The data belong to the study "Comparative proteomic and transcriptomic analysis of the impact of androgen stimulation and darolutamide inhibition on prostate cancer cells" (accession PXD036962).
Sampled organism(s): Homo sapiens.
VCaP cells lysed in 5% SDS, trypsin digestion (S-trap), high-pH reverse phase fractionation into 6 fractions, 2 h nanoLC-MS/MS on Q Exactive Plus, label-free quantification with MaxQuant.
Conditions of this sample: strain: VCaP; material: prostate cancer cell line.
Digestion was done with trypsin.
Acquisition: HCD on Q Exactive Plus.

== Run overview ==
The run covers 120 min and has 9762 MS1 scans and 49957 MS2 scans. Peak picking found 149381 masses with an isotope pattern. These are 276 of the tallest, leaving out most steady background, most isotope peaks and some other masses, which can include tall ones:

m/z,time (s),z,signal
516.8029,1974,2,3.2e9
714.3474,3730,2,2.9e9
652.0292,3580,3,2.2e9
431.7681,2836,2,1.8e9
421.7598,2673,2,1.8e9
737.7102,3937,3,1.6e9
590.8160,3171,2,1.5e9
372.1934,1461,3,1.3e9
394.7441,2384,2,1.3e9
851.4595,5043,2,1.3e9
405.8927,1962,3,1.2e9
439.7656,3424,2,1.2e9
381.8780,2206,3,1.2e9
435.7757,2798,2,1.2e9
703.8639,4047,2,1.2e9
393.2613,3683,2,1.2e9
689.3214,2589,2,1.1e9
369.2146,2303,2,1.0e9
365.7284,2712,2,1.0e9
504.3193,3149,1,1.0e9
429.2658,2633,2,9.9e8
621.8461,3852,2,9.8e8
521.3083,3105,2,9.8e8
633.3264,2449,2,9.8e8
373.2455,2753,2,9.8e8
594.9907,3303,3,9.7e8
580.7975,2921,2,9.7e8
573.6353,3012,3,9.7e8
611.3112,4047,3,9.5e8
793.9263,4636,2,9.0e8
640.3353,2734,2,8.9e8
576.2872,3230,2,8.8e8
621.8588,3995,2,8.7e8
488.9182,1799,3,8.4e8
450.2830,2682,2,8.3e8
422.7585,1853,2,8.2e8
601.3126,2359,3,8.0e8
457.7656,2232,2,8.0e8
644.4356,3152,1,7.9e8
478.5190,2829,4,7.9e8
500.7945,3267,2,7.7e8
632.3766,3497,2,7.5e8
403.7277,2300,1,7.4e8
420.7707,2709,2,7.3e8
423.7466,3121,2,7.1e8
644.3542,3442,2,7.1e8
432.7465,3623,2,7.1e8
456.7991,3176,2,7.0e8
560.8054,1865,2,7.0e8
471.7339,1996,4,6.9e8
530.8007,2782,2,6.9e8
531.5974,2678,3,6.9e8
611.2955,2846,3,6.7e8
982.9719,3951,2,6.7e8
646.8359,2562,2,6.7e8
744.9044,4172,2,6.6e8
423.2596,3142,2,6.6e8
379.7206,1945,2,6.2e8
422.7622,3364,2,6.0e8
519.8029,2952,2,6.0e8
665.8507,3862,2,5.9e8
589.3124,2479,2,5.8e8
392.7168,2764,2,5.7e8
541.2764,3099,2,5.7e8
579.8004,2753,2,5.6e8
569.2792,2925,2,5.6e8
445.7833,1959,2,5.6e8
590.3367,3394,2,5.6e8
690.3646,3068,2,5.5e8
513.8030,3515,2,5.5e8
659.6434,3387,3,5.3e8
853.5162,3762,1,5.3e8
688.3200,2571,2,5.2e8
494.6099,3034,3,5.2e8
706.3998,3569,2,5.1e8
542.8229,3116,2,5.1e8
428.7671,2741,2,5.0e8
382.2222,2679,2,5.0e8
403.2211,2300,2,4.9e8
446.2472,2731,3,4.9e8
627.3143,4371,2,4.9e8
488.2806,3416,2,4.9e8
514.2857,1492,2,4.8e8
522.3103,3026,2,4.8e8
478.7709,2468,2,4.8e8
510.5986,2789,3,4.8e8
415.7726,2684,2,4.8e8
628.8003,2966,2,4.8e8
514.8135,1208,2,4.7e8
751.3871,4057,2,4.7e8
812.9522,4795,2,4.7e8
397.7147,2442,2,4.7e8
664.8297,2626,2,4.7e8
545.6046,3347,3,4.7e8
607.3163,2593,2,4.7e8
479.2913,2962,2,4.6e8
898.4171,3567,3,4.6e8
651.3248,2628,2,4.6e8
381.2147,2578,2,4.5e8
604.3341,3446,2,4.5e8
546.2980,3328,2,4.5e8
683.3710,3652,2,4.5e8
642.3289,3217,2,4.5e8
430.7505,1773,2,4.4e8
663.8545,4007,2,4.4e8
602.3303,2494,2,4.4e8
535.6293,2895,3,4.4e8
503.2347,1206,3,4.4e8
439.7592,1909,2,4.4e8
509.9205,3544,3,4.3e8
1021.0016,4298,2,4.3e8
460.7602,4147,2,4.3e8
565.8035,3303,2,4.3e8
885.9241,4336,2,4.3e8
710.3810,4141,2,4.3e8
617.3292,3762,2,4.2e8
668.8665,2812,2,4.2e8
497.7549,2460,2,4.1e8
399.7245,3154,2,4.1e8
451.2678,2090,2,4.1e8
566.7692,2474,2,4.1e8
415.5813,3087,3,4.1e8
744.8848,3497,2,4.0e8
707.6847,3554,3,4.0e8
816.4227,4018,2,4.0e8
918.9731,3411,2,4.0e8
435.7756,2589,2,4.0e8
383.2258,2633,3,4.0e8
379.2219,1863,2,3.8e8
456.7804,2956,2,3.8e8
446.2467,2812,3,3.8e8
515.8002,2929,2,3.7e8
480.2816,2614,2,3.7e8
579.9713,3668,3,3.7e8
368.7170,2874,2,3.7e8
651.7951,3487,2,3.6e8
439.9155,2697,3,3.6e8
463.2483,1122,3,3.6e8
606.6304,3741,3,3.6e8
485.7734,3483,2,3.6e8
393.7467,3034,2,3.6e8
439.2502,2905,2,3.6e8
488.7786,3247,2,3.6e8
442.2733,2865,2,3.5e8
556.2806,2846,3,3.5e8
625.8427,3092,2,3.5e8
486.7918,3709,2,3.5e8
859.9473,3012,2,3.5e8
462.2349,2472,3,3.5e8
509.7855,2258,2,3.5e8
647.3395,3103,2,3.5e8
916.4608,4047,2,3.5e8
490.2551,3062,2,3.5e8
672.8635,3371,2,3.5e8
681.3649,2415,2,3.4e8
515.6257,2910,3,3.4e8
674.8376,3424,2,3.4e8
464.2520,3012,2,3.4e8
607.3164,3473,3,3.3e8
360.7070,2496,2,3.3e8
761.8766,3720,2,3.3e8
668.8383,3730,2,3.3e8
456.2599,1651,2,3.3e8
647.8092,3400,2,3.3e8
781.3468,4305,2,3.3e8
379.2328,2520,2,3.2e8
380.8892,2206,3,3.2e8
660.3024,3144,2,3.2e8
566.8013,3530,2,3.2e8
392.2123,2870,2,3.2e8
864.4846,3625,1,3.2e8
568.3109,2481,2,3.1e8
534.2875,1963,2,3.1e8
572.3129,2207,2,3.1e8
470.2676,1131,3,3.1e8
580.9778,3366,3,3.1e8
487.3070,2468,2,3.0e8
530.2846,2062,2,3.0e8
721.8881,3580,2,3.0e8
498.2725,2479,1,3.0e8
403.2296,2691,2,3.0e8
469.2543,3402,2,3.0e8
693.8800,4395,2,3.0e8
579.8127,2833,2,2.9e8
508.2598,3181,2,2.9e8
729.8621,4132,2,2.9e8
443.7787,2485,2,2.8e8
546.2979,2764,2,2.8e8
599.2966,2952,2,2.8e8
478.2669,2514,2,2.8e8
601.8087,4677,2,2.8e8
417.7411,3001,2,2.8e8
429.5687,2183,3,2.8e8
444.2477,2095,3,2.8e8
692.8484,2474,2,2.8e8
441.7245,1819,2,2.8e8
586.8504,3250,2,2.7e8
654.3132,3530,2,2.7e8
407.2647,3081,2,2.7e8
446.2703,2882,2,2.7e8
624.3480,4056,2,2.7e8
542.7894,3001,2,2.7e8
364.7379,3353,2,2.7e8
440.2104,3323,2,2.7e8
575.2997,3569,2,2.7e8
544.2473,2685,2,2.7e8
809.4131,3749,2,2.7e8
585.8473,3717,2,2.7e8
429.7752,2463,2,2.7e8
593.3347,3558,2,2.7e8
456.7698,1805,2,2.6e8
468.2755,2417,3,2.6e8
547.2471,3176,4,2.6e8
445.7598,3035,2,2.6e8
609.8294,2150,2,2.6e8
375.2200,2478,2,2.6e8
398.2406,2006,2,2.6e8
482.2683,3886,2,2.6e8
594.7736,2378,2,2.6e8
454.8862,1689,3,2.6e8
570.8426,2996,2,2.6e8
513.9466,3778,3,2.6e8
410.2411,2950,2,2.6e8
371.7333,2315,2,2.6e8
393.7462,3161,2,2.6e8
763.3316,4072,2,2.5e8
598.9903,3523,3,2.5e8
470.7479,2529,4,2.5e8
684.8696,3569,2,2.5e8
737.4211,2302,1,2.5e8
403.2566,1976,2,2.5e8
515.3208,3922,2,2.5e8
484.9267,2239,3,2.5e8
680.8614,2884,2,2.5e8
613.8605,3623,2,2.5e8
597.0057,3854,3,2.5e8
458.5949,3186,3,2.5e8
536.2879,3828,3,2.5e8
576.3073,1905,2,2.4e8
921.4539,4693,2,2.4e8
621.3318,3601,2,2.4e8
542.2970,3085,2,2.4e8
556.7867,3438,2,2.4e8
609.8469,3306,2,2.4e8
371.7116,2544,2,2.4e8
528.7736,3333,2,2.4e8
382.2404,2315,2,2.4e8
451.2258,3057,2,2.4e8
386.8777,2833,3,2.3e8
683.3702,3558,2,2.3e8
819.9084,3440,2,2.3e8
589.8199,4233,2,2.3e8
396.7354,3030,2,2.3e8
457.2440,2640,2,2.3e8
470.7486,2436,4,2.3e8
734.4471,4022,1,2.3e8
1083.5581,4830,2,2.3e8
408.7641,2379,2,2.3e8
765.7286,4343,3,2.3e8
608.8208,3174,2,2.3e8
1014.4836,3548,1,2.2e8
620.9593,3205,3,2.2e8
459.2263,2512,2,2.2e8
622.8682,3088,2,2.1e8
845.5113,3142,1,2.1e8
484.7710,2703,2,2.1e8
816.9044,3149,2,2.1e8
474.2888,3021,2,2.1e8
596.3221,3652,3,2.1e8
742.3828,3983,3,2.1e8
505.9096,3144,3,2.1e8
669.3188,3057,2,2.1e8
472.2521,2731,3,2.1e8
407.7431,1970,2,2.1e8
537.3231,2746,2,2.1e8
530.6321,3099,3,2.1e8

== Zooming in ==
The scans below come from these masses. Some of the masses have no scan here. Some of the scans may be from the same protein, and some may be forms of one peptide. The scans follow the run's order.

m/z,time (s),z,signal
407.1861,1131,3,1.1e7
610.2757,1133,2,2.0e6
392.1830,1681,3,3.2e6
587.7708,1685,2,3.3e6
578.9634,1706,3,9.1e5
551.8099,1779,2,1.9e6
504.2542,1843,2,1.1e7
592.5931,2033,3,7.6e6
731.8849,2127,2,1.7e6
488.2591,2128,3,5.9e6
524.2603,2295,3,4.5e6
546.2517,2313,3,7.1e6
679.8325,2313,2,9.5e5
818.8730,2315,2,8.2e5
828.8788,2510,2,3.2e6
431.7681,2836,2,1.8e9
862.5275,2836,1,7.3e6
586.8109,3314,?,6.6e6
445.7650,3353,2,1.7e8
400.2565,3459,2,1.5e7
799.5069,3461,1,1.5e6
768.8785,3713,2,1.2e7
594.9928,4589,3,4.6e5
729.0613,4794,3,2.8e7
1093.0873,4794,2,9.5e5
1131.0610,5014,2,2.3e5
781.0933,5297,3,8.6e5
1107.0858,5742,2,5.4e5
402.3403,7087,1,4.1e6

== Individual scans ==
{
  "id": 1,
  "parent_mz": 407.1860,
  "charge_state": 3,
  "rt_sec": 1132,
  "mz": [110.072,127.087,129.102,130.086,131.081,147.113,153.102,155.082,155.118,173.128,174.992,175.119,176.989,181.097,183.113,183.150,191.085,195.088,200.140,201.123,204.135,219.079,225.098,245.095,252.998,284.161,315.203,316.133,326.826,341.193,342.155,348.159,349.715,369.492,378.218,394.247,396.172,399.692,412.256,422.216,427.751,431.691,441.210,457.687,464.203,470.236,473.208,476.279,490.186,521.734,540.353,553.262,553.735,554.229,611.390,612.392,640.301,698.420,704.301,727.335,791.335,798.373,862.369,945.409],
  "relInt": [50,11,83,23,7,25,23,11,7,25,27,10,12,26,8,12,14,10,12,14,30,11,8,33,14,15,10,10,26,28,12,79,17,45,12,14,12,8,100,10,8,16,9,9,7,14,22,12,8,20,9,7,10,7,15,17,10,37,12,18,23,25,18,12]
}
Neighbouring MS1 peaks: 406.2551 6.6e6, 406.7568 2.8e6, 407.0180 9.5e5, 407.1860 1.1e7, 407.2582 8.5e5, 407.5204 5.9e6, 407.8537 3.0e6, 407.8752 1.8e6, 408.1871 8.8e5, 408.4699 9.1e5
Top candidate: LPM[Oxidation]ASSM[Oxidation]EHGK - very strong, 99%
From: Spectrin beta chain, non-erythrocytic 2 (SPTBN2, O15020)
Ion assignments: 110.072 imm H, 129.102 y1-H2O, 130.086 y1-NH3, 147.113 y1, 183.150 a2, 204.135 y2, 316.133 int PM[Oxidation]A, 341.193 y3, 369.492 y10 3+, 396.172 y7 2+, 399.692 y8-CH4SO 2+, 431.691 y8 2+, 470.236 y4, 521.734 y10-CH4SO 2+, 553.735 y10 2+, 640.301 y6-CH4SO, 704.301 y6, 727.335 y7-CH4SO, 791.335 y7, 798.373 y8-CH4SO, 862.369 y8, 945.409 y9-CH4SO
Looks chimeric with: LSAKPPAK [z=2] - 201.123 b2, 315.203 y3, 412.256 y4, 540.353 y5, 611.390 y6, 698.420 y7

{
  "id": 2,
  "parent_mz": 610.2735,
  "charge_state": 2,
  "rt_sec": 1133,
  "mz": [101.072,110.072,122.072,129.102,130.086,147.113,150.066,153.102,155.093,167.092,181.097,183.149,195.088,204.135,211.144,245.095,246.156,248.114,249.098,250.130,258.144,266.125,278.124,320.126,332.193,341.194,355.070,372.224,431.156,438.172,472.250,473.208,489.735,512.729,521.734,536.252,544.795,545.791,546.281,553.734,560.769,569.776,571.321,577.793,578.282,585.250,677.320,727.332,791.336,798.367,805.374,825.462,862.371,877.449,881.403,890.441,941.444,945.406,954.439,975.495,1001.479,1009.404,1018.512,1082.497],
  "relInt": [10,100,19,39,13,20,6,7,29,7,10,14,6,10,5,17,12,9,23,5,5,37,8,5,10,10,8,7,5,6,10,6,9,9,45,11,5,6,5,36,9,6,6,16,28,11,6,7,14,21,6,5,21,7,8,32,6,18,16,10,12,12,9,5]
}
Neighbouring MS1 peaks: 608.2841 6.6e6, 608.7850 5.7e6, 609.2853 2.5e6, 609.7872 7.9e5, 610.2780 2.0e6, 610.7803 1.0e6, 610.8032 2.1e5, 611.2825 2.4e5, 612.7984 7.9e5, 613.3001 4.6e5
Same neutral mass as scan 1, in a different charge state and at about the same time. Recurring here: that scan's y1, y2, y3, y7, y8 and y10 2+.
Top candidate: LPM[Oxidation]ASSM[Oxidation]EHGK - strong, 90%
From: Spectrin beta chain, non-erythrocytic 2 (SPTBN2, O15020)
Ion assignments: 110.072 imm H, 129.102 y1-H2O, 130.086 y1-NH3, 147.113 y1, 183.149 a2, 204.135 y2, 211.144 b2, 341.194 y3, 521.734 y10-CH4SO 2+, 553.734 y10 2+, 727.332 y7-CH4SO, 791.336 y7, 862.371 y8, 945.406 y9-CH4SO, 1009.404 y9

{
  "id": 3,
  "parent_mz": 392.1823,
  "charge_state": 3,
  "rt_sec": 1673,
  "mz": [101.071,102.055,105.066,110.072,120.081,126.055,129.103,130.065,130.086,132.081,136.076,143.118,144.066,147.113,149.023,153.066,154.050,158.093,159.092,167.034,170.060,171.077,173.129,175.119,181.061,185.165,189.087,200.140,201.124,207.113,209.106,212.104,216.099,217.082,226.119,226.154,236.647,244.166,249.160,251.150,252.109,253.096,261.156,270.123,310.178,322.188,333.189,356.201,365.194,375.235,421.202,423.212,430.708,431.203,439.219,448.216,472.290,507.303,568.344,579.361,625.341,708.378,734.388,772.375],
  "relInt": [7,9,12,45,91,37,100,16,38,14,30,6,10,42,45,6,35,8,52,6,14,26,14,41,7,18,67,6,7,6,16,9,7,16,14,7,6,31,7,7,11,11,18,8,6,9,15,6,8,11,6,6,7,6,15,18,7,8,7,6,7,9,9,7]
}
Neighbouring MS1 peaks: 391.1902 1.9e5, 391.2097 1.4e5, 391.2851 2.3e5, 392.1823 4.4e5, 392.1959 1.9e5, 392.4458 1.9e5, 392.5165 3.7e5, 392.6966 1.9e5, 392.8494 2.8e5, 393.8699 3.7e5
Top candidate: SEWM[Oxidation]NHINK - very strong, 99%
From: Pleckstrin homology domain-containing family F member 2 (PLEKHF2, Q9H8W4)
Ion assignments: 102.055 imm E, 110.072 imm H, 129.103 y1-H2O, 130.086 y1-NH3, 147.113 y1, 159.092 imm W, 189.087 a2, 217.082 b2, 261.156 y2, 365.194 int NHI, 625.341 y5, 708.378 y6-CH4SO, 772.375 y6

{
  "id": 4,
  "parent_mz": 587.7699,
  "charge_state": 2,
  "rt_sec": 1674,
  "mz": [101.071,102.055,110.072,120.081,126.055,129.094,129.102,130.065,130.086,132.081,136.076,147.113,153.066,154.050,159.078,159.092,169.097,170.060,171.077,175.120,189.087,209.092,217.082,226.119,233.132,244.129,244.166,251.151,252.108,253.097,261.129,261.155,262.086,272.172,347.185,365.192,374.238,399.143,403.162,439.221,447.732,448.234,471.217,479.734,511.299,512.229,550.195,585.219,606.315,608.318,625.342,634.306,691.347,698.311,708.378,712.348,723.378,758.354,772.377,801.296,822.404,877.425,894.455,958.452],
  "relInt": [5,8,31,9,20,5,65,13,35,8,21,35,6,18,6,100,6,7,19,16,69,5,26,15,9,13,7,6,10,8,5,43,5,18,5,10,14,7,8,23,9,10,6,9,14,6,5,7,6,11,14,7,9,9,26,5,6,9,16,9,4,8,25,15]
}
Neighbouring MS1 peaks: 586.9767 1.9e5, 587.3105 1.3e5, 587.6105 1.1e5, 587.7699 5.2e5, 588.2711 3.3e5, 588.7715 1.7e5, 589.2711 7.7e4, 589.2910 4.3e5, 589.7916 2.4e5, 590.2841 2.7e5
Same neutral mass as scan 3, at another charge and at about the same time. Shared peaks include scan 3's b2, y1, y2, y5 and y6.
Top candidate: SEWM[Oxidation]NHINK - very strong, 99%
From: Pleckstrin homology domain-containing family F member 2 (PLEKHF2, Q9H8W4)
Ion assignments: 102.055 imm E, 110.072 imm H, 129.102 y1-H2O, 130.086 y1-NH3, 147.113 y1, 159.092 imm W, 189.087 a2, 217.082 b2, 244.129 y2-NH3, 251.151 int HI, 252.108 int NH, 261.155 y2, 262.086 int M[Oxidation]N, 365.192 int NHI, 374.238 y3, 399.143 int M[Oxidation]NH, 403.162 b3, 447.732 y7-CH4SO 2+, 448.234 y7-CH4SO 2+ 13C, 471.217 y7-NH3 2+, 479.734 y7 2+, 511.299 y4, 512.229 int M[Oxidation]NHI, 550.195 b4, 608.318 y5-NH3, 625.342 y5, 708.378 y6-CH4SO, 772.377 y6, 801.296 b6, 894.455 y7-CH4SO, 958.452 y7

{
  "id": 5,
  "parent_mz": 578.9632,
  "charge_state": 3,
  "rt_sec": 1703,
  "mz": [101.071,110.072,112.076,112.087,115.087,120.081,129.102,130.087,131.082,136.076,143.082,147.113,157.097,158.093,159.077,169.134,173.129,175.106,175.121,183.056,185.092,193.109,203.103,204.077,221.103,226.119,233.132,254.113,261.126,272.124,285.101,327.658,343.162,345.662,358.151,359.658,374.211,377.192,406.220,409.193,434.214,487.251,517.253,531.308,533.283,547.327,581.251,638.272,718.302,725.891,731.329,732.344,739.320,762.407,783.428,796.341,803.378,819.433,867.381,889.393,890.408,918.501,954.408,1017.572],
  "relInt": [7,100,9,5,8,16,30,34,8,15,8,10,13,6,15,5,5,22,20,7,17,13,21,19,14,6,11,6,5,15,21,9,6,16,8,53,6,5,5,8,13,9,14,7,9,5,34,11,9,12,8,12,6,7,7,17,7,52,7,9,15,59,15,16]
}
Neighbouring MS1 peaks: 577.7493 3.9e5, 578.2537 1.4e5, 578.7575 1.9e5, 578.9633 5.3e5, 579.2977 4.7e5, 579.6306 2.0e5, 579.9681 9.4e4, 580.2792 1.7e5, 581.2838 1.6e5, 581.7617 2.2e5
Top candidate: HM[Oxidation]PGAAHVVGSQTLASR - very strong, 99%
From: Protein Shroom3 (SHROOM3, Q8TF72)
Ion assignments: 101.071 imm Q, 110.072 imm H, 112.087 imm R-NH3, 115.087 int AA-CO, 129.102 int VG-CO, 131.082 int AS-CO, 143.082 int AA, 157.097 int VG, 158.093 y1-NH3, 159.077 int AS, 175.121 y1, 221.103 b2-CH4SO, 226.119 int PGA, 285.101 b2, 359.658 b7 2+, 409.193 b8 2+, 434.214 int PGAAH, 517.253 b6-CH4SO, 533.283 int PGAAHV, 581.251 b6, 725.891 y15 2+, 762.407 y7, 819.433 y8, 918.501 y9, 1017.572 y10

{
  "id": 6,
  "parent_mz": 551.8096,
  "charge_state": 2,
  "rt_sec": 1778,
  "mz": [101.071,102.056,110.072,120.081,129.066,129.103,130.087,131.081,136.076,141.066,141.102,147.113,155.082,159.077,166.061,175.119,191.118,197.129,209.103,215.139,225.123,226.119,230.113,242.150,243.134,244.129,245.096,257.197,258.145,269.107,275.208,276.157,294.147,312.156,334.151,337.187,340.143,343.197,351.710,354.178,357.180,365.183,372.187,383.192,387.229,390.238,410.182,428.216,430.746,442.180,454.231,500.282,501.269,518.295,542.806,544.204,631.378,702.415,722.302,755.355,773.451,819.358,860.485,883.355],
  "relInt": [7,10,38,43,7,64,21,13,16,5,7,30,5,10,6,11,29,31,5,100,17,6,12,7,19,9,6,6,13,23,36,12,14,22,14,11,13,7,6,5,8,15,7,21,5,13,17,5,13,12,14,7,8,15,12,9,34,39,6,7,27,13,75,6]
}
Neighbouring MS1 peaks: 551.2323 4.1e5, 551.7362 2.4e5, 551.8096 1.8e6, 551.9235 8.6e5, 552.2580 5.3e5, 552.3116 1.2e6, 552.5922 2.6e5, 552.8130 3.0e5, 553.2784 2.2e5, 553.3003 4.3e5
Top candidate: ELSAALQDKK - very strong, 99%
From: Nuclear mitotic apparatus protein 1 (NUMA1, Q14980)
Ion assignments: 101.071 imm Q, 102.056 a1, 129.103 y1-H2O, 130.087 y1-NH3, 131.081 int SA-CO, 141.066 int SA-H2O, 147.113 y1, 159.077 int SA, 215.139 a2, 225.123 b2-H2O, 230.113 int SAA, 242.150 int LQ, 243.134 b2, 244.129 int DK, 257.197 y2-H2O, 275.208 y2, 312.156 b3-H2O, 343.197 y6-NH3 2+, 351.710 y6 2+, 372.187 int QDK, 383.192 b4-H2O, 387.229 y7 2+, 390.238 y3, 428.216 int ALQD, 430.746 y8 2+, 454.231 b5-H2O, 500.282 y4-H2O, 501.269 y4-NH3, 518.295 y4, 542.806 prec-H2O 2+, 631.378 y5, 702.415 y6, 773.451 y7, 860.485 y8

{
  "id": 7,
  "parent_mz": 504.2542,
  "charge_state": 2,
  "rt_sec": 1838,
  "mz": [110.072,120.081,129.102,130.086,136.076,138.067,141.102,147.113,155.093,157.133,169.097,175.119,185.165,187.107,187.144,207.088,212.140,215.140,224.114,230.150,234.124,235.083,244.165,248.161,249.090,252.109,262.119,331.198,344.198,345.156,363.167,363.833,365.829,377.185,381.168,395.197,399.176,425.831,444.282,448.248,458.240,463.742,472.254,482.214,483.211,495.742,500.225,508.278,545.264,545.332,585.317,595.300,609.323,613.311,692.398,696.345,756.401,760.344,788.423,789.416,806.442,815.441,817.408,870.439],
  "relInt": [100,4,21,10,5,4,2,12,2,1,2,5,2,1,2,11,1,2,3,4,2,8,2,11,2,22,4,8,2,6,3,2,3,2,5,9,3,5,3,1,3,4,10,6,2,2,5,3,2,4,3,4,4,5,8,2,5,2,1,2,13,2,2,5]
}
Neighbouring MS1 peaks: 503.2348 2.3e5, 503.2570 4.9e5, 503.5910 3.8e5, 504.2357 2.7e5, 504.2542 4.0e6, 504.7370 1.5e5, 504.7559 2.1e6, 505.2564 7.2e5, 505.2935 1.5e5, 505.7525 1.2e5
Top candidate: HNFTIM[Oxidation]TK - very strong, 99%
From: Calcium-binding protein 39 (CAB39, Q9Y376)
Ion assignments: 110.072 imm H, 120.081 imm F, 129.102 y1-H2O, 130.086 y1-NH3, 147.113 y1, 187.144 int TI-CO, 215.140 int TI, 224.114 a2, 230.150 y2-H2O, 234.124 int NF-CO, 235.083 b2-NH3, 248.161 y2, 249.090 int M[Oxidation]T, 252.109 b2, 262.119 int NF, 331.198 y3-CH4SO, 345.156 int NFT-H2O, 363.167 int NFT, 377.185 y3-H2O, 381.168 b3-H2O, 395.197 y3, 399.176 b3, 444.282 y4-CH4SO, 472.254 prec-CH4SO 2+, 482.214 b4-H2O, 495.742 prec-NH3 2+, 500.225 b4, 508.278 y4, 545.332 y5-CH4SO, 585.317 a5, 595.300 b5-H2O, 609.323 y5, 613.311 b5, 692.398 y6-CH4SO, 696.345 b6-CH4SO, 756.401 y6, 760.344 b6, 806.442 y7-CH4SO, 870.439 y7

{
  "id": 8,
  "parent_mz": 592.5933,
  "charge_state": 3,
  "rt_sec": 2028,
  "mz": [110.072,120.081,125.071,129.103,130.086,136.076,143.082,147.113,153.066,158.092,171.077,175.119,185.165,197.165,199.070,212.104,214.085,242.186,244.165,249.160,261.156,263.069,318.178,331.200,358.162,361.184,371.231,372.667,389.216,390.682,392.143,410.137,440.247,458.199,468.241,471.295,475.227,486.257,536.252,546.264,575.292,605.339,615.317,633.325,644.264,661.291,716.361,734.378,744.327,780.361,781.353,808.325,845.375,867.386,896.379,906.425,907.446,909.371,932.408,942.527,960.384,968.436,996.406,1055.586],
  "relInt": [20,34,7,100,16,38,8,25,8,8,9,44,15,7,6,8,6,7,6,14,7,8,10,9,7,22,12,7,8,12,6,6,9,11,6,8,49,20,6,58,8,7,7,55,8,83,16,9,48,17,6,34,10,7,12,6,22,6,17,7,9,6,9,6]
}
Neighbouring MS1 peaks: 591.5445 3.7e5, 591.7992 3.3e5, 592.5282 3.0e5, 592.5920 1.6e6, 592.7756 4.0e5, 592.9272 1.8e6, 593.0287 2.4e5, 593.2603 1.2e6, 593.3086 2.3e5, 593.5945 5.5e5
Top candidate: KLEDFM[Oxidation]STM[Oxidation]DANGER - very strong, 99%
From: Spectrin beta chain, non-erythrocytic 2 (SPTBN2, O15020)
Ion assignments: 120.081 imm F, 158.092 y1-NH3, 175.119 y1, 242.186 b2, 263.069 int M[Oxidation]D, 358.162 int LED, 361.184 y3, 371.231 b3, 390.682 b6 2+, 392.143 int EDF, 410.137 int DFM[Oxidation], 458.199 y4-NH3, 468.241 b4-H2O, 475.227 y4, 486.257 b4, 546.264 y5, 615.317 b5-H2O, 633.325 b5, 644.264 y6-NH3, 661.291 y6, 716.361 b6-CH4SO, 744.327 y7-CH4SO, 780.361 b6, 808.325 y7, 845.375 y8-CH4SO, 867.386 b7, 909.371 y8, 932.408 y9-CH4SO, 968.436 b8, 996.406 y9

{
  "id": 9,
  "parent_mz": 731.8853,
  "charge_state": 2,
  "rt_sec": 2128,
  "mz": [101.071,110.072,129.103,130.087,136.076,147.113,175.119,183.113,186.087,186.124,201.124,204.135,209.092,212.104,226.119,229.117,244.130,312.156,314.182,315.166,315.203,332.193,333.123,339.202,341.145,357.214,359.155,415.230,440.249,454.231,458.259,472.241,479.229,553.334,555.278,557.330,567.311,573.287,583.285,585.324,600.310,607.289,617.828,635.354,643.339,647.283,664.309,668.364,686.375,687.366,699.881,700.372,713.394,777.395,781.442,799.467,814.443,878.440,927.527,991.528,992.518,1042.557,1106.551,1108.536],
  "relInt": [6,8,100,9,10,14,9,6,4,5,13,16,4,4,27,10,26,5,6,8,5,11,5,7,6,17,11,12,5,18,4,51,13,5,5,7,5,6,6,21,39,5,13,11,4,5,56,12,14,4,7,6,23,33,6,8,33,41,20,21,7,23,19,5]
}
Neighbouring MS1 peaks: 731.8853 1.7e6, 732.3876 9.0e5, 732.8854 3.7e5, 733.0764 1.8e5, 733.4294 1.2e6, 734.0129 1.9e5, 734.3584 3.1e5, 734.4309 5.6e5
Top candidate: LDKDLTIGQM[Oxidation]QGK - very strong, 99%
From: Protein phosphatase methylesterase 1 (PPME1, Q9Y570)
Ion assignments: 101.071 imm Q, 129.103 y1-H2O, 130.087 y1-NH3, 147.113 y1, 186.087 int GQ, 186.124 y2-H2O, 201.124 a2, 204.135 y2, 229.117 b2, 244.130 int DK, 314.182 y3-H2O, 315.166 y3-NH3, 332.193 y3, 333.123 int GQM[Oxidation], 339.202 b3-H2O, 357.214 b3, 359.155 int DKD, 415.230 y4-CH4SO, 454.231 b4-H2O, 458.259 int KDLT, 472.241 b4, 479.229 y4, 557.330 a5, 567.311 b5-H2O, 585.324 b5, 600.310 y6-CH4SO, 607.289 y5, 617.828 y11 2+, 647.283 y6-NH3, 664.309 y6, 668.364 b6-H2O, 686.375 b6, 699.881 prec-CH4SO 2+, 713.394 y7-CH4SO, 777.395 y7, 781.442 b7-H2O, 814.443 y8-CH4SO, 878.440 y8, 927.527 y9-CH4SO, 991.528 y9, 1042.557 y10-CH4SO, 1106.551 y10

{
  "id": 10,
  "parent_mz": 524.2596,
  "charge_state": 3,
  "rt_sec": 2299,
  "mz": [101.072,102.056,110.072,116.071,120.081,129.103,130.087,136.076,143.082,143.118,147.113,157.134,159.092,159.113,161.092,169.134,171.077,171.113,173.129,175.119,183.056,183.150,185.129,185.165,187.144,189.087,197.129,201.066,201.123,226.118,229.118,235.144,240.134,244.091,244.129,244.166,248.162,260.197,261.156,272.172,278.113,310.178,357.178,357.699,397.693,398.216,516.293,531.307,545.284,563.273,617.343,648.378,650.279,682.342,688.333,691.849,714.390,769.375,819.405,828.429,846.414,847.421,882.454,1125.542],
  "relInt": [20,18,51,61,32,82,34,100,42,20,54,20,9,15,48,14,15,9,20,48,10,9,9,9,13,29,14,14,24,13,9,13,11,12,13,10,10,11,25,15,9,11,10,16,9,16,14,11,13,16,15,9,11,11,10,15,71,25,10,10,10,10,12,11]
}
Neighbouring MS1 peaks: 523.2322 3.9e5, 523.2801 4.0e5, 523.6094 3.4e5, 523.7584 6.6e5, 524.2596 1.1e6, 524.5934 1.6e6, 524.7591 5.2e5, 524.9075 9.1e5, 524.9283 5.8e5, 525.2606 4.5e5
Top candidate: STGSIDQLSHFHNK - very strong, 99%
From: Protein Shroom3 (SHROOM3, Q8TF72)
Ion assignments: 101.072 imm Q, 110.072 imm H, 120.081 imm F, 129.103 y1-H2O, 130.087 y1-NH3, 147.113 y1, 161.092 a2, 171.077 b2-H2O, 189.087 b2, 244.129 y2-NH3, 261.156 y2, 357.178 int IDQ, 398.216 y3, 545.284 y4, 563.273 y9 2+, 682.342 y5, 691.849 y12 2+, 769.375 y6, 882.454 y7, 1125.542 y9

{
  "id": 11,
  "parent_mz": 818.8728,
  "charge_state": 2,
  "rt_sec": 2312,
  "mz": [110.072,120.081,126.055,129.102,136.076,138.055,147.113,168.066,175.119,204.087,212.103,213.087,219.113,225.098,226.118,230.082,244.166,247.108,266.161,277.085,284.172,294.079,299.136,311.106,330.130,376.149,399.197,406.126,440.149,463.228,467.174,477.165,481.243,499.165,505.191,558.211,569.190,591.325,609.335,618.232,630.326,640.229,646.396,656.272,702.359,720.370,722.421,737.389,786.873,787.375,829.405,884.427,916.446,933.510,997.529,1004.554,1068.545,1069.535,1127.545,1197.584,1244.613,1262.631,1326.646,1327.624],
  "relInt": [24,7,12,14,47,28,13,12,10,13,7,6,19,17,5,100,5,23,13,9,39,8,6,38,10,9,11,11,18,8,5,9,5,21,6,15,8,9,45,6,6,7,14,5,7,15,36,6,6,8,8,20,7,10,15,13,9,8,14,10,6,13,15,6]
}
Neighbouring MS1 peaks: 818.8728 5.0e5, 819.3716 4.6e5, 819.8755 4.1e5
Top candidate: YM[Oxidation]EEAIM[Oxidation]QPLDHK - very strong, 99%
From: 6-pyruvoyl tetrahydrobiopterin synthase (PTS, Q03393)
Ion assignments: 110.072 imm H, 129.102 y1-H2O, 136.076 imm Y, 147.113 y1, 247.108 b2-CH4SO, 266.161 y2-H2O, 284.172 y2, 311.106 b2, 330.130 int EEA, 376.149 b3-CH4SO, 399.197 y3, 406.126 int M[Oxidation]EE, 440.149 b3, 463.228 int PLDH, 477.165 int M[Oxidation]EEA, 505.191 b4-CH4SO, 569.190 b4, 591.325 y5-H2O, 609.335 y5, 640.229 b5, 720.370 y6-NH3, 737.389 y6, 786.873 prec-CH4SO 2+, 787.375 prec-CH4SO 2+ 13C, 884.427 y7, 933.510 y8-CH4SO, 1004.554 y9-CH4SO, 1068.545 y9, 1197.584 y10, 1262.631 y11-CH4SO, 1326.646 y11

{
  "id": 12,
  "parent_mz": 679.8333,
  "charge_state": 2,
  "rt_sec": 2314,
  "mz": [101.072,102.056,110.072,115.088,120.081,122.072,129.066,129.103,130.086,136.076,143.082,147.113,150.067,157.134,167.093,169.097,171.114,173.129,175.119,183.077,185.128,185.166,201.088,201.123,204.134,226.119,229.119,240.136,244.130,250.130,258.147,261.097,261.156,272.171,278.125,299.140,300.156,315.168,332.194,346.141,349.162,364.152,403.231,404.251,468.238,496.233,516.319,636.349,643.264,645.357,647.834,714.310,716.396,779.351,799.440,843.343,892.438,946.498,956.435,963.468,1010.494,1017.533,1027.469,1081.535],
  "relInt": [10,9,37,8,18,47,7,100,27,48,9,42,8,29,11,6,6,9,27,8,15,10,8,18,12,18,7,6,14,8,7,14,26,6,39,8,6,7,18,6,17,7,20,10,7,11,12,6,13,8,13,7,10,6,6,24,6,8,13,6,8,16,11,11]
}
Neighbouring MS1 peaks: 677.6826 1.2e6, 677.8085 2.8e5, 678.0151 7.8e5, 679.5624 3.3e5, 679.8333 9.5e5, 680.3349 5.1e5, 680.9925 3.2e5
Top candidate: [Formyl]-HQAFMAELAANK - moderate, 80%
From: Spectrin beta chain, non-erythrocytic 2 (SPTBN2, O15020), if the peptide is right
Ion assignments: 101.072 imm Q, 102.056 imm E, 110.072 imm H, 120.081 imm F, 129.103 y1-H2O, 130.086 y1-NH3, 147.113 y1, 244.130 y2-NH3, 261.156 y2, 315.168 y3-NH3, 332.194 y3, 403.231 y4, 516.319 y5, 643.264 b5, 645.357 y6, 714.310 b6, 716.396 y7, 843.343 b7, 956.435 b8, 1027.469 b9

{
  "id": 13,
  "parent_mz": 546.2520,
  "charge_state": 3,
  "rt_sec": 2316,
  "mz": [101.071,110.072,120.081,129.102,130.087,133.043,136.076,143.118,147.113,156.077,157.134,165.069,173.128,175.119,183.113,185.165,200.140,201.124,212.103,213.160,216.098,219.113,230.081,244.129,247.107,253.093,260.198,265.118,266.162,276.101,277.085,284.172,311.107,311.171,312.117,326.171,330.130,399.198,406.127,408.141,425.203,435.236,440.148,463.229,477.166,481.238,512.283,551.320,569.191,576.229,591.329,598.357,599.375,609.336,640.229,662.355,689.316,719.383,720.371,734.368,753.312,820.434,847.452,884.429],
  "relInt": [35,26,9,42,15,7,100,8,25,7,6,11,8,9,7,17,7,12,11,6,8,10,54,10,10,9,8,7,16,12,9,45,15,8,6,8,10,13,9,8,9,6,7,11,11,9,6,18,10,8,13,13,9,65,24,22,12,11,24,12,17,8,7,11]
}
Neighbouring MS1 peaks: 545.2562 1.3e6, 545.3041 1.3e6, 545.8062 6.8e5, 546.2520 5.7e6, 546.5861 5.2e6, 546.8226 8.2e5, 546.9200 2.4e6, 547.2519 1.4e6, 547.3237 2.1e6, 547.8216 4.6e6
Same neutral mass as scan 11, in a different charge state and at about the same time. Shared peaks include scan 11's b3, b4, b5, y1, y2, y3, y5 and y7.
Top candidate: YM[Oxidation]EEAIM[Oxidation]QPLDHK - very strong, 99%
From: 6-pyruvoyl tetrahydrobiopterin synthase (PTS, Q03393)
Ion assignments: 101.071 imm Q, 110.072 imm H, 129.102 y1-H2O, 130.087 y1-NH3, 136.076 imm Y, 147.113 y1, 247.107 b2-CH4SO, 253.093 int DH, 266.162 y2-H2O, 276.101 int M[Oxidation]Q, 277.085 int M[Oxidation]E, 284.172 y2, 311.107 b2, 312.117 int EEA-H2O, 326.171 int PLD, 330.130 int EEA, 399.198 y3, 406.127 int M[Oxidation]EE, 440.148 b3, 463.229 int PLDH, 477.166 int M[Oxidation]EEA, 512.283 y4, 569.191 b4, 576.229 b5-CH4SO, 591.329 y5-H2O, 609.336 y5, 640.229 b5, 689.316 b6-CH4SO, 719.383 y6-H2O, 720.371 y6-NH3, 753.312 b6, 820.434 y7-CH4SO, 884.429 y7

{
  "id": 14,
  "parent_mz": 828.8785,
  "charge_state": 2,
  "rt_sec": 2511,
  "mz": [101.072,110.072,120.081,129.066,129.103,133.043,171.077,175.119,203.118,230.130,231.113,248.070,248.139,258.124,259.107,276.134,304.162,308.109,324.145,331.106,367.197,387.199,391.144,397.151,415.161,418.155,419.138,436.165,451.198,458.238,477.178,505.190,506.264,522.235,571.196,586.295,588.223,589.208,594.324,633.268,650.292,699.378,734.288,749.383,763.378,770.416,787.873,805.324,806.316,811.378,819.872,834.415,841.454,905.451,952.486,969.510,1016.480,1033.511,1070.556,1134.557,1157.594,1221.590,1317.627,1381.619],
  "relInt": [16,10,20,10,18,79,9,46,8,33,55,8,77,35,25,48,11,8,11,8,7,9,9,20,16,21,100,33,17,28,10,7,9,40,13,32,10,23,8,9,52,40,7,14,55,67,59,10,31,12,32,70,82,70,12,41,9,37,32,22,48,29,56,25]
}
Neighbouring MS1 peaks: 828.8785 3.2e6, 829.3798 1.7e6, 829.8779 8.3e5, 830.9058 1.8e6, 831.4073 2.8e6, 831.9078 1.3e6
Top candidate: QFC[Carbamidomethyl]STQAALQAM[Oxidation]ER - very strong, 99%
From: Nuclear mitotic apparatus protein 1 (NUMA1, Q14980)
Ion assignments: 101.072 a1, 120.081 imm F, 133.043 imm C(cam), 175.119 y1, 248.070 int C[Carbamidomethyl]S, 248.139 a2, 258.124 b2-H2O, 259.107 b2-NH3, 276.134 b2, 304.162 y2, 308.109 int FC[Carbamidomethyl], 387.199 y3-CH4SO, 418.155 b3-H2O, 419.138 b3-NH3, 436.165 b3, 451.198 y3, 458.238 y4-CH4SO, 477.178 int C[Carbamidomethyl]STQ, 505.190 b4-H2O, 522.235 y4, 586.295 y5-CH4SO, 633.268 y5-NH3, 650.292 y5, 699.378 y6-CH4SO, 734.288 b6-H2O, 763.378 y6, 770.416 y7-CH4SO, 805.324 b7-H2O, 806.316 b7-NH3, 819.872 prec-H2O 2+, 834.415 y7, 841.454 y8-CH4SO, 905.451 y8, 969.510 y9-CH4SO, 1016.480 y9-NH3, 1033.511 y9, 1070.556 y10-CH4SO, 1134.557 y10, 1157.594 y11-CH4SO, 1221.590 y11, 1317.627 y12-CH4SO, 1381.619 y12

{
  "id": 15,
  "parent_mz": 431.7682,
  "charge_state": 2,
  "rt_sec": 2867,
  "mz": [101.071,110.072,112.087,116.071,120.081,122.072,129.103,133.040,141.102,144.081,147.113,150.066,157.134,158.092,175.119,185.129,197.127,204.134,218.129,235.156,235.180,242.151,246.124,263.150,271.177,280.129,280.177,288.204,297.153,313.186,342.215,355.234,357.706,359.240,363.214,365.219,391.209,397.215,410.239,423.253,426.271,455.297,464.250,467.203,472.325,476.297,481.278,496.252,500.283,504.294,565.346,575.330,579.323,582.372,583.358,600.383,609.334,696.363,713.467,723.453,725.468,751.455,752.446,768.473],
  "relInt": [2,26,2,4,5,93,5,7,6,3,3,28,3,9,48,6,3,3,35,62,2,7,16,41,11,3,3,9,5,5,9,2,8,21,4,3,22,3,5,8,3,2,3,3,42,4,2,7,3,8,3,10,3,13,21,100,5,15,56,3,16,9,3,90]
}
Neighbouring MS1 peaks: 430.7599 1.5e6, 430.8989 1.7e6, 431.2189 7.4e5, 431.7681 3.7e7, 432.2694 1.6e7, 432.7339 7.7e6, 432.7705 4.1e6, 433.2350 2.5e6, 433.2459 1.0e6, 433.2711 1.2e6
Top candidate: SRFLALR - strong, 90%
From: Putative myc-like protein MYCLP1 (MYCLP1, P12525) (or a close relative)
Ion assignments: 112.087 imm R-NH3, 120.081 imm F, 158.092 y1-NH3, 175.119 y1, 271.177 y2-NH3, 288.204 y2, 342.215 y3-NH3, 359.240 y3, 363.214 a3, 391.209 b3, 423.253 prec-NH3 2+, 455.297 y4-NH3, 472.325 y4, 476.297 a4, 504.294 b4, 575.330 b5

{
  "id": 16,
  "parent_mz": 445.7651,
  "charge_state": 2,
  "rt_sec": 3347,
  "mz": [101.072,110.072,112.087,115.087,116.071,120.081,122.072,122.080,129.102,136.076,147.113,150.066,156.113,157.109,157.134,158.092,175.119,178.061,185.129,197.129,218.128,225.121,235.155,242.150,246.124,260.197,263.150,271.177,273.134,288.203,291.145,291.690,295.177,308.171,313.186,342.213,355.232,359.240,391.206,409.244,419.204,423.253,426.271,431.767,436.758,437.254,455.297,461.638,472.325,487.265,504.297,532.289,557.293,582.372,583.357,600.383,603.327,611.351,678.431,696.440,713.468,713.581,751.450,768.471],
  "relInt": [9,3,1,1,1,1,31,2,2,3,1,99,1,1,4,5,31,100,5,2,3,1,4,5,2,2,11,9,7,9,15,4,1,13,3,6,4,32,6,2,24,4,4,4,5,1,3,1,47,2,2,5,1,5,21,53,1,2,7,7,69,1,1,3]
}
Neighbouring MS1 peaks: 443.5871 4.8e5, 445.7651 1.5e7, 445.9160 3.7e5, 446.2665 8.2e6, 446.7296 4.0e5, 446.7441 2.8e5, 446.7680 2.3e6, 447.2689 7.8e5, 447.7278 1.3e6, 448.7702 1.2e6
Compared with scan 15, this peptide measures about 27.99 Da heavier. Recurring here: that scan's y1, y2, y3 and y4. Shifted by that mass: scan 15's b3 to 419.204, b4 to 532.289, b5 to 603.327.
Top candidate: [Formyl]-SRFLALR - moderate, 80%; or S[Formyl]RFLALR - very weak, 5%
From: Putative myc-like protein MYCLP1 (MYCLP1, P12525) (or a close relative)
Ion assignments for the first candidate: 112.087 imm R-NH3, 120.081 imm F, 157.109 y1-H2O, 158.092 y1-NH3, 175.119 y1, 271.177 y2-NH3, 288.203 y2, 342.213 y3-NH3, 359.240 y3, 391.206 a3, 419.204 b3, 436.758 prec-H2O 2+, 437.254 prec-NH3 2+, 455.297 y4-NH3, 472.325 y4, 504.297 a4, 532.289 b4, 603.327 b5

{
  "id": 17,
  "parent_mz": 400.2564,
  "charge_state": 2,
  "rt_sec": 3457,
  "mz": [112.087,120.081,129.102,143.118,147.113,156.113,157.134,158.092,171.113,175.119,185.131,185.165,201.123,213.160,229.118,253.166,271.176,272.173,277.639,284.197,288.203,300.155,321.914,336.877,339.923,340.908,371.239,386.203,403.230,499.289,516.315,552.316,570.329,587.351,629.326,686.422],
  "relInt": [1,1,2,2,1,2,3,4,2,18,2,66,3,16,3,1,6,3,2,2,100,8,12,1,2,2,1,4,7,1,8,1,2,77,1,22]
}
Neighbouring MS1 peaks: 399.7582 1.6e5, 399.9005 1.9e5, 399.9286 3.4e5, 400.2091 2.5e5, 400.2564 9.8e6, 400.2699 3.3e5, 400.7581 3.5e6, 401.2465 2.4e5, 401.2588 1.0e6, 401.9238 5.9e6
Top candidate: IVALDLR - very strong, 99%
From: Protein phosphatase methylesterase 1 (PPME1, Q9Y570)
Ion assignments: 112.087 imm R-NH3, 143.118 int VA-CO, 158.092 y1-NH3, 171.113 int VA, 175.119 y1, 185.165 a2, 201.123 int LD-CO, 213.160 b2, 229.118 int LD, 271.176 y2-NH3, 284.197 b3, 288.203 y2, 300.155 int ALD, 386.203 y3-NH3, 403.230 y3, 499.289 y4-NH3, 516.315 y4, 570.329 y5-NH3, 587.351 y5, 686.422 y6

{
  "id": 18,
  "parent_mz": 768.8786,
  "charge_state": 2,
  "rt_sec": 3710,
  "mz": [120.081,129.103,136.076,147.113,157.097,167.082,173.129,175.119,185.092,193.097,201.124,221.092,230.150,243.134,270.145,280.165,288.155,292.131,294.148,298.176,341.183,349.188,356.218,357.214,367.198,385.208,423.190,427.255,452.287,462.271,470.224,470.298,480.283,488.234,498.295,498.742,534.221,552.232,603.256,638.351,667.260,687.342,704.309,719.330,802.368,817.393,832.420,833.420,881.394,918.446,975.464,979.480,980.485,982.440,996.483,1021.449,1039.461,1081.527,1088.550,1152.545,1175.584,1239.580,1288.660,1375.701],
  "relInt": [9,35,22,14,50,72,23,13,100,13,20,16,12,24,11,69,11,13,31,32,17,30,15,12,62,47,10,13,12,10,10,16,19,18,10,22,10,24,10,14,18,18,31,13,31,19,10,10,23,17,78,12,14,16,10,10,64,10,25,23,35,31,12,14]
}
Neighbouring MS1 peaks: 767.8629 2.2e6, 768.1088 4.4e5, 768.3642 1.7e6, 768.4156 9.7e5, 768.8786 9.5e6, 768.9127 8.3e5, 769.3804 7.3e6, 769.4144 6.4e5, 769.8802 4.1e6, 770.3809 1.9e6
Top candidate: PSLSLGTITDEEM[Oxidation]K - very strong, 99%
From: Nuclear mitotic apparatus protein 1 (NUMA1, Q14980)
Ion assignments: 129.103 y1-H2O, 147.113 y1, 157.097 a2, 167.082 b2-H2O, 173.129 int SL-CO, 185.092 b2, 201.124 int SL, 230.150 y2-CH4SO, 270.145 int SLS-H2O, 280.165 b3-H2O, 288.155 int SLS, 294.148 y2, 298.176 b3, 357.214 a4, 367.198 b4-H2O, 385.208 b4, 423.190 y3, 470.298 a5, 480.283 b5-H2O, 488.234 y4-CH4SO, 498.295 b5, 534.221 y4-H2O, 552.232 y4, 638.351 b7-H2O, 667.260 y5, 704.309 y6-CH4SO, 817.393 y7-CH4SO, 881.394 y7, 918.446 y8-CH4SO, 975.464 y9-CH4SO, 982.440 y8, 1021.449 y9-H2O, 1039.461 y9, 1088.550 y10-CH4SO, 1152.545 y10, 1175.584 y11-CH4SO, 1239.580 y11, 1288.660 y12-CH4SO, 1375.701 y13-CH4SO

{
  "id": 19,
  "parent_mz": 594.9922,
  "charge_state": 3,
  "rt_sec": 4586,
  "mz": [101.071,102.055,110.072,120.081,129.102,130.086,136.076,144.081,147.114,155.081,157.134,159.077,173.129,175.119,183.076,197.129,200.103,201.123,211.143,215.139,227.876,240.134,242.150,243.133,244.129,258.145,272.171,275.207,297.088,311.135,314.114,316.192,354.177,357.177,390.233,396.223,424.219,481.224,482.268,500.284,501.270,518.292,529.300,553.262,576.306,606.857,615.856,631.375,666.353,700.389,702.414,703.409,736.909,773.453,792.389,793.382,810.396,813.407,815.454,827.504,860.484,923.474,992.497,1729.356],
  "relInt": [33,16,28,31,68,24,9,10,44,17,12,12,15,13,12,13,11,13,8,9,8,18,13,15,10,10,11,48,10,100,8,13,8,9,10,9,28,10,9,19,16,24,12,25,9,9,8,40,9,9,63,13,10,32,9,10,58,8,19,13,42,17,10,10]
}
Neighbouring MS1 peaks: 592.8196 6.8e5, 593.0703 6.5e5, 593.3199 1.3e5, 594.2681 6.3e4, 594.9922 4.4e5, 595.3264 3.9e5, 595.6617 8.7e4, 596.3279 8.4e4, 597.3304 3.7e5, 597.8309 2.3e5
Compared with scan 6, the neutral mass is about 680.35 Da heavier. The peaks in common include scan 6's y1, y2, y3, y4, y5, y6, y7 and y8. Shifted by that mass: that scan's b2 to 923.474 (b8 here).
Top candidate: [Gln->pyro-Glu]-QAQLEKELSAALQDKK - very strong, 99%
From: Nuclear mitotic apparatus protein 1 (NUMA1, Q14980)
Ion assignments: 101.071 imm Q, 102.055 imm E, 129.102 y1-H2O, 130.086 y1-NH3, 147.114 y1, 155.081 a2, 159.077 int SA, 173.129 int LS-CO, 183.076 b2, 200.103 int AQ, 201.123 int LS, 215.139 int LE-CO, 240.134 int EK-H2O, 242.150 int QL, 243.133 int LE, 244.129 int DK, 258.145 int EK, 275.207 y2, 311.135 b3, 316.192 y5 2+, 357.177 int LQD, 390.233 y3, 396.223 a4, 424.219 b4, 500.284 y4-H2O, 501.270 y4-NH3, 518.292 y4, 553.262 b5, 606.857 y11-H2O 2+, 615.856 y11 2+, 631.375 y5, 702.414 y6, 773.453 y7, 792.389 b7-H2O, 793.382 b7-NH3, 810.396 b7, 860.484 y8, 923.474 b8, 992.497 b9-H2O

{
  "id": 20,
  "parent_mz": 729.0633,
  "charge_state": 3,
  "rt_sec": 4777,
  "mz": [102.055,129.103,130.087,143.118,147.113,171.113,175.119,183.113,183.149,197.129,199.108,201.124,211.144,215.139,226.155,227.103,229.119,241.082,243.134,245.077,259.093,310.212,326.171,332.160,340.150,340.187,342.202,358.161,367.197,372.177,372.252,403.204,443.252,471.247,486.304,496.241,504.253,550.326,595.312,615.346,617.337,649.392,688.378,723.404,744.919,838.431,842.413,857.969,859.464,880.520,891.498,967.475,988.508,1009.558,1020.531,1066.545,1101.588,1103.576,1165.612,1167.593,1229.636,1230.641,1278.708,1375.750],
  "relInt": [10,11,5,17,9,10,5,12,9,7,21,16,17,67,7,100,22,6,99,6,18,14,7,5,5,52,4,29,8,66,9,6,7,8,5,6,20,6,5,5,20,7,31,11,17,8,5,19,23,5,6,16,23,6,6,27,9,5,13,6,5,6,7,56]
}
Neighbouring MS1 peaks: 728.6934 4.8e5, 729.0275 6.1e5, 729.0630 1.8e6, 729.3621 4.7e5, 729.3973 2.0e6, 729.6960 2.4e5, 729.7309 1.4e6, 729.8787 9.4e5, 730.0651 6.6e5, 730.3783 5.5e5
Top candidate: IEEVPELPLVVEDKVEGYK - very strong, 99%
From: Large ribosomal subunit protein uL4 (RPL4, P36578)
Ion assignments: 102.055 imm E, 129.103 y1-H2O, 130.087 y1-NH3, 147.113 y1, 183.149 int LP-CO, 197.129 int VP, 199.108 int PE-CO, 211.144 int LP, 215.139 a2, 227.103 int PE, 241.082 int EE-H2O, 243.134 b2, 245.077 int ED, 259.093 int EE, 310.212 int PLV, 326.171 int EVP, 340.187 int PEL, 367.197 y3, 372.177 b3, 443.252 a4, 471.247 b4, 496.241 y4, 550.326 int PELPL, 595.312 y5, 649.392 int PELPLV, 688.378 y12 2+, 723.404 y6, 744.919 y13 2+, 838.431 y7, 857.969 y15 2+, 967.475 y8, 1066.545 y9, 1165.612 y10, 1375.750 y12
Looks chimeric with: LDELEELLTNNR [z=2] - 175.119 y1, 229.119 b2, 358.161 b3, 403.204 y3, 504.253 y4, 617.337 y5, 842.413 b7, 859.464 y7, 988.508 y8, 1101.588 y9, 1230.641 y10

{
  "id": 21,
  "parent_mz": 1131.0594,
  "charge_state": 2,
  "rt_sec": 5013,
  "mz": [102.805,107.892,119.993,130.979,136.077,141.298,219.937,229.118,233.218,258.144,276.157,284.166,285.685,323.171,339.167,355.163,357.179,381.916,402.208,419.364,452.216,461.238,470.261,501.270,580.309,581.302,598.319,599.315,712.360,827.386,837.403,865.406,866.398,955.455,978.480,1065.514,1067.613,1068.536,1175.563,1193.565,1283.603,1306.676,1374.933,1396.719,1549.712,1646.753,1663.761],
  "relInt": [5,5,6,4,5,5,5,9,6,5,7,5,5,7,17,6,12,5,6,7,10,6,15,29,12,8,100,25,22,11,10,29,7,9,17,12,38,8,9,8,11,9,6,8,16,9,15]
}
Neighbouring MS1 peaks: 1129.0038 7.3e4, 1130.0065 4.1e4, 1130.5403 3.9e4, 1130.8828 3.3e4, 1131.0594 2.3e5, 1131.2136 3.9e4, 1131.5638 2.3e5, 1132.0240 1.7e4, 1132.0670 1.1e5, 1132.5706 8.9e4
Top candidate: [Formyl]-LSQLEEHLSQLQDNPPQEK - moderate, 75%; or LS[Formyl]QLEEHLSQLQDNPPQEK - very weak, 10%
From: Nuclear mitotic apparatus protein 1 (NUMA1, Q14980)
Ion assignments for the first candidate: 229.118 b2, 258.144 y2-H2O, 276.157 y2, 323.171 int PPQ, 339.167 b3-H2O, 355.163 int PQE, 357.179 b3, 452.216 int PPQE, 470.261 b4, 501.270 y4, 580.309 y5-H2O, 581.302 b5-H2O, 598.319 y5, 599.315 b5, 712.360 y6, 827.386 y7, 865.406 b7, 955.455 y8, 978.480 b8, 1065.514 b9, 1068.536 y9, 1175.563 b10-H2O, 1193.565 b10, 1283.603 y11, 1306.676 b11, 1396.719 y12, 1646.753 b14-NH3, 1663.761 b14

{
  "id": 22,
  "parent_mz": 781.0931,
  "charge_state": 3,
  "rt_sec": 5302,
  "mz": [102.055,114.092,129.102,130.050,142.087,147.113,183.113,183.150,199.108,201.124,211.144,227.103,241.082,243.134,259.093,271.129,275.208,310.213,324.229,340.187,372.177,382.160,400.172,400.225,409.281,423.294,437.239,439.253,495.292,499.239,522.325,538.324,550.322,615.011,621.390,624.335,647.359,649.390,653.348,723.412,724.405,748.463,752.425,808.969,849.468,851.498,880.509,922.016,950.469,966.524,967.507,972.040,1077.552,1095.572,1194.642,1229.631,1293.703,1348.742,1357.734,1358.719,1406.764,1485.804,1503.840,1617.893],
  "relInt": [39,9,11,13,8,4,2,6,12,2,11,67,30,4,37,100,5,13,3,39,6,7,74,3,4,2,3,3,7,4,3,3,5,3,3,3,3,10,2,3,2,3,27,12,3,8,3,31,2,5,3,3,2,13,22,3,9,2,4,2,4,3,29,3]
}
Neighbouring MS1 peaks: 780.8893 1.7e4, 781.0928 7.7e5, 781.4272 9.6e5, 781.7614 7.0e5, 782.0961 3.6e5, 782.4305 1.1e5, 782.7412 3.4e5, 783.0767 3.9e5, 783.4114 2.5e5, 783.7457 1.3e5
Top candidate: [Formyl]-IEEVPELPLVVEDKVEGYKK - strong, 85%
From: Large ribosomal subunit protein uL4 (RPL4, P36578)
Ion assignments: 102.055 imm E, 114.092 a1, 129.102 y1-H2O, 142.087 b1, 147.113 y1, 183.150 int LP-CO, 199.108 int PE-CO, 211.144 int LP, 227.103 int PE, 241.082 int EE-H2O, 243.134 a2, 259.093 int EE, 271.129 b2, 275.208 y2, 310.213 int PLV, 324.229 int LPL, 340.187 int PEL, 372.177 a3, 382.160 b3-H2O, 400.172 b3, 409.281 int PLVV, 423.294 int LPLV, 437.239 int PELP, 439.253 int VPEL, 495.292 y4, 499.239 b4, 538.324 int PLVVE, 550.322 int PELPL, 624.335 y5, 647.359 y11 2+, 649.390 int PELPLV, 653.348 int PLVVED, 752.425 y13 2+, 808.969 y14 2+, 851.498 y7, 922.016 y16 2+, 966.524 y8, 1077.552 y9-H2O, 1095.572 y9, 1194.642 y10, 1293.703 y11, 1357.734 b12-H2O, 1503.840 y13

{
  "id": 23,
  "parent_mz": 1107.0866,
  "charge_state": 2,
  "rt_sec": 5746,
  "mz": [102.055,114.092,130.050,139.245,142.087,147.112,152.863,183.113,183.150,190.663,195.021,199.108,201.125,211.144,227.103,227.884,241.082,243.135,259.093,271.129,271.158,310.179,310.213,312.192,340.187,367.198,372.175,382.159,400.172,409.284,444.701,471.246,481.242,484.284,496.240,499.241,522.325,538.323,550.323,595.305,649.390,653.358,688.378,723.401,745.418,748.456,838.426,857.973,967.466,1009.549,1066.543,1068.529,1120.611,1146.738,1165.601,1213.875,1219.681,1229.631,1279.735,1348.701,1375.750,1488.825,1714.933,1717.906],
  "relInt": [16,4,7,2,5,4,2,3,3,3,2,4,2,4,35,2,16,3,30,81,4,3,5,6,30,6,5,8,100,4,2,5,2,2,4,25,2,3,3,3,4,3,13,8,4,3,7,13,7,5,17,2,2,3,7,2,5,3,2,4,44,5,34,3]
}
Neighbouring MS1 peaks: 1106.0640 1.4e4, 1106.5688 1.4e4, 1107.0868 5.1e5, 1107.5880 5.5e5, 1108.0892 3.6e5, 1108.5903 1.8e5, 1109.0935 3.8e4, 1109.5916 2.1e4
Relative to scan 20, this peptide measures about 27.99 Da heavier. Shared peaks include that scan's y4, y5, y6, y8, y9, y10, y12 2+ and y15 2+. Moved by the same mass: that scan's b2 to 271.129, b3 to 400.172, b4 to 499.241.
Top candidate: [Formyl]-IEEVPELPLVVEDKVEGYK - strong, 90%
From: Large ribosomal subunit protein uL4 (RPL4, P36578)
Ion assignments: 102.055 imm E, 114.092 a1, 142.087 b1, 147.112 y1, 183.150 int LP-CO, 199.108 int PE-CO, 211.144 int LP, 227.103 int PE, 241.082 int EE-H2O, 243.135 a2, 259.093 int EE, 271.129 b2, 310.179 y2, 310.213 int PLV, 340.187 int PEL, 367.198 y3, 372.175 a3, 382.159 b3-H2O, 400.172 b3, 409.284 int PLVV, 471.246 a4, 496.240 y4, 499.241 b4, 538.323 int PLVVE, 550.323 int PELPL, 595.305 y5, 649.390 int PELPLV, 688.378 y12 2+, 723.401 y6, 838.426 b7, 857.973 y15 2+, 967.466 y8, 1066.543 y9, 1165.601 y10, 1375.750 b12, 1488.825 y13, 1714.933 y15, 1717.906 b15

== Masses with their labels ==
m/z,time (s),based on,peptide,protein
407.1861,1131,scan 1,LPM[Oxidation]ASSM[Oxidation]EHGK,SPTBN2
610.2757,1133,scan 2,LPM[Oxidation]ASSM[Oxidation]EHGK,SPTBN2
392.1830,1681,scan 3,SEWM[Oxidation]NHINK,PLEKHF2
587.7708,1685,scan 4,SEWM[Oxidation]NHINK,PLEKHF2
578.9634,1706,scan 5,HM[Oxidation]PGAAHVVGSQTLASR,SHROOM3
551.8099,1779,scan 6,ELSAALQDKK,NUMA1
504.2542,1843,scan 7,HNFTIM[Oxidation]TK,CAB39
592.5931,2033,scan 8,KLEDFM[Oxidation]STM[Oxidation]DANGER,SPTBN2
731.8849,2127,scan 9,LDKDLTIGQM[Oxidation]QGK,PPME1
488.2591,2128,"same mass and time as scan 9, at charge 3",LDKDLTIGQM[Oxidation]QGK,PPME1
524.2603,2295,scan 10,STGSIDQLSHFHNK,SHROOM3
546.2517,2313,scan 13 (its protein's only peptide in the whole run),YM[Oxidation]EEAIM[Oxidation]QPLDHK,PTS (rests on one peptide)
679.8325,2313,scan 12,[Formyl]-HQAFMAELAANK (uncertain),"SPTBN2, if the peptide is right"
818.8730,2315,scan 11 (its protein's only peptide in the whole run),YM[Oxidation]EEAIM[Oxidation]QPLDHK,PTS (rests on one peptide)
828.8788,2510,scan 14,QFC[Carbamidomethyl]STQAALQAM[Oxidation]ER,NUMA1
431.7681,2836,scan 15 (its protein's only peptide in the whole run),SRFLALR,MYCLP1 (or a close relative) (rests on one peptide)
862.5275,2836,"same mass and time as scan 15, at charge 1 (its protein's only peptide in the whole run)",SRFLALR,MYCLP1 (or a close relative) (rests on one peptide)
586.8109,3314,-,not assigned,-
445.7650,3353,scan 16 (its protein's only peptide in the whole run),[Formyl]-SRFLALR (site uncertain),MYCLP1 (or a close relative) (rests on one peptide)
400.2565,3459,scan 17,IVALDLR,PPME1
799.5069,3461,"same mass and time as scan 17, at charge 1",IVALDLR,PPME1
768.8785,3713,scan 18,PSLSLGTITDEEM[Oxidation]K,NUMA1
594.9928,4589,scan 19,[Gln->pyro-Glu]-QAQLEKELSAALQDKK,NUMA1
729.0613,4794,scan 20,IEEVPELPLVVEDKVEGYK,RPL4
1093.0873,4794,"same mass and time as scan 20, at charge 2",IEEVPELPLVVEDKVEGYK,RPL4
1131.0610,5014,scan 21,[Formyl]-LSQLEEHLSQLQDNPPQEK (site uncertain),NUMA1
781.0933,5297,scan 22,[Formyl]-IEEVPELPLVVEDKVEGYKK,RPL4
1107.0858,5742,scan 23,[Formyl]-IEEVPELPLVVEDKVEGYK,RPL4
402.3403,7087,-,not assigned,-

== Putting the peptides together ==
- Scans 1, 2 and 8: 2 peptides of Spectrin beta chain, non-erythrocytic 2 (SPTBN2, O15020). These scans cover residues 1213-1227 and 1508-1518 of its 2390 residues. Scan 12 may belong here too.
- Scans 5 and 10: 2 peptides of Protein Shroom3 (SHROOM3, Q8TF72). These scans cover residues 242-255 and 1584-1600 of its 1996 residues.
- Scans 6, 14, 18, 19 and 21: 5 peptides of Nuclear mitotic apparatus protein 1 (NUMA1, Q14980). These scans cover residues 359-374, 387-405, 959-972 and 1944-1957 of its 2115 residues.
- Scans 9 and 17: 2 peptides of Protein phosphatase methylesterase 1 (PPME1, Q9Y570). These scans cover residues 107-113 and 326-338 of its 386 residues.
- Scans 20, 22 and 23: 2 peptides of Large ribosomal subunit protein uL4 (RPL4, P36578). These scans cover residues 144-163 of its 427 residues.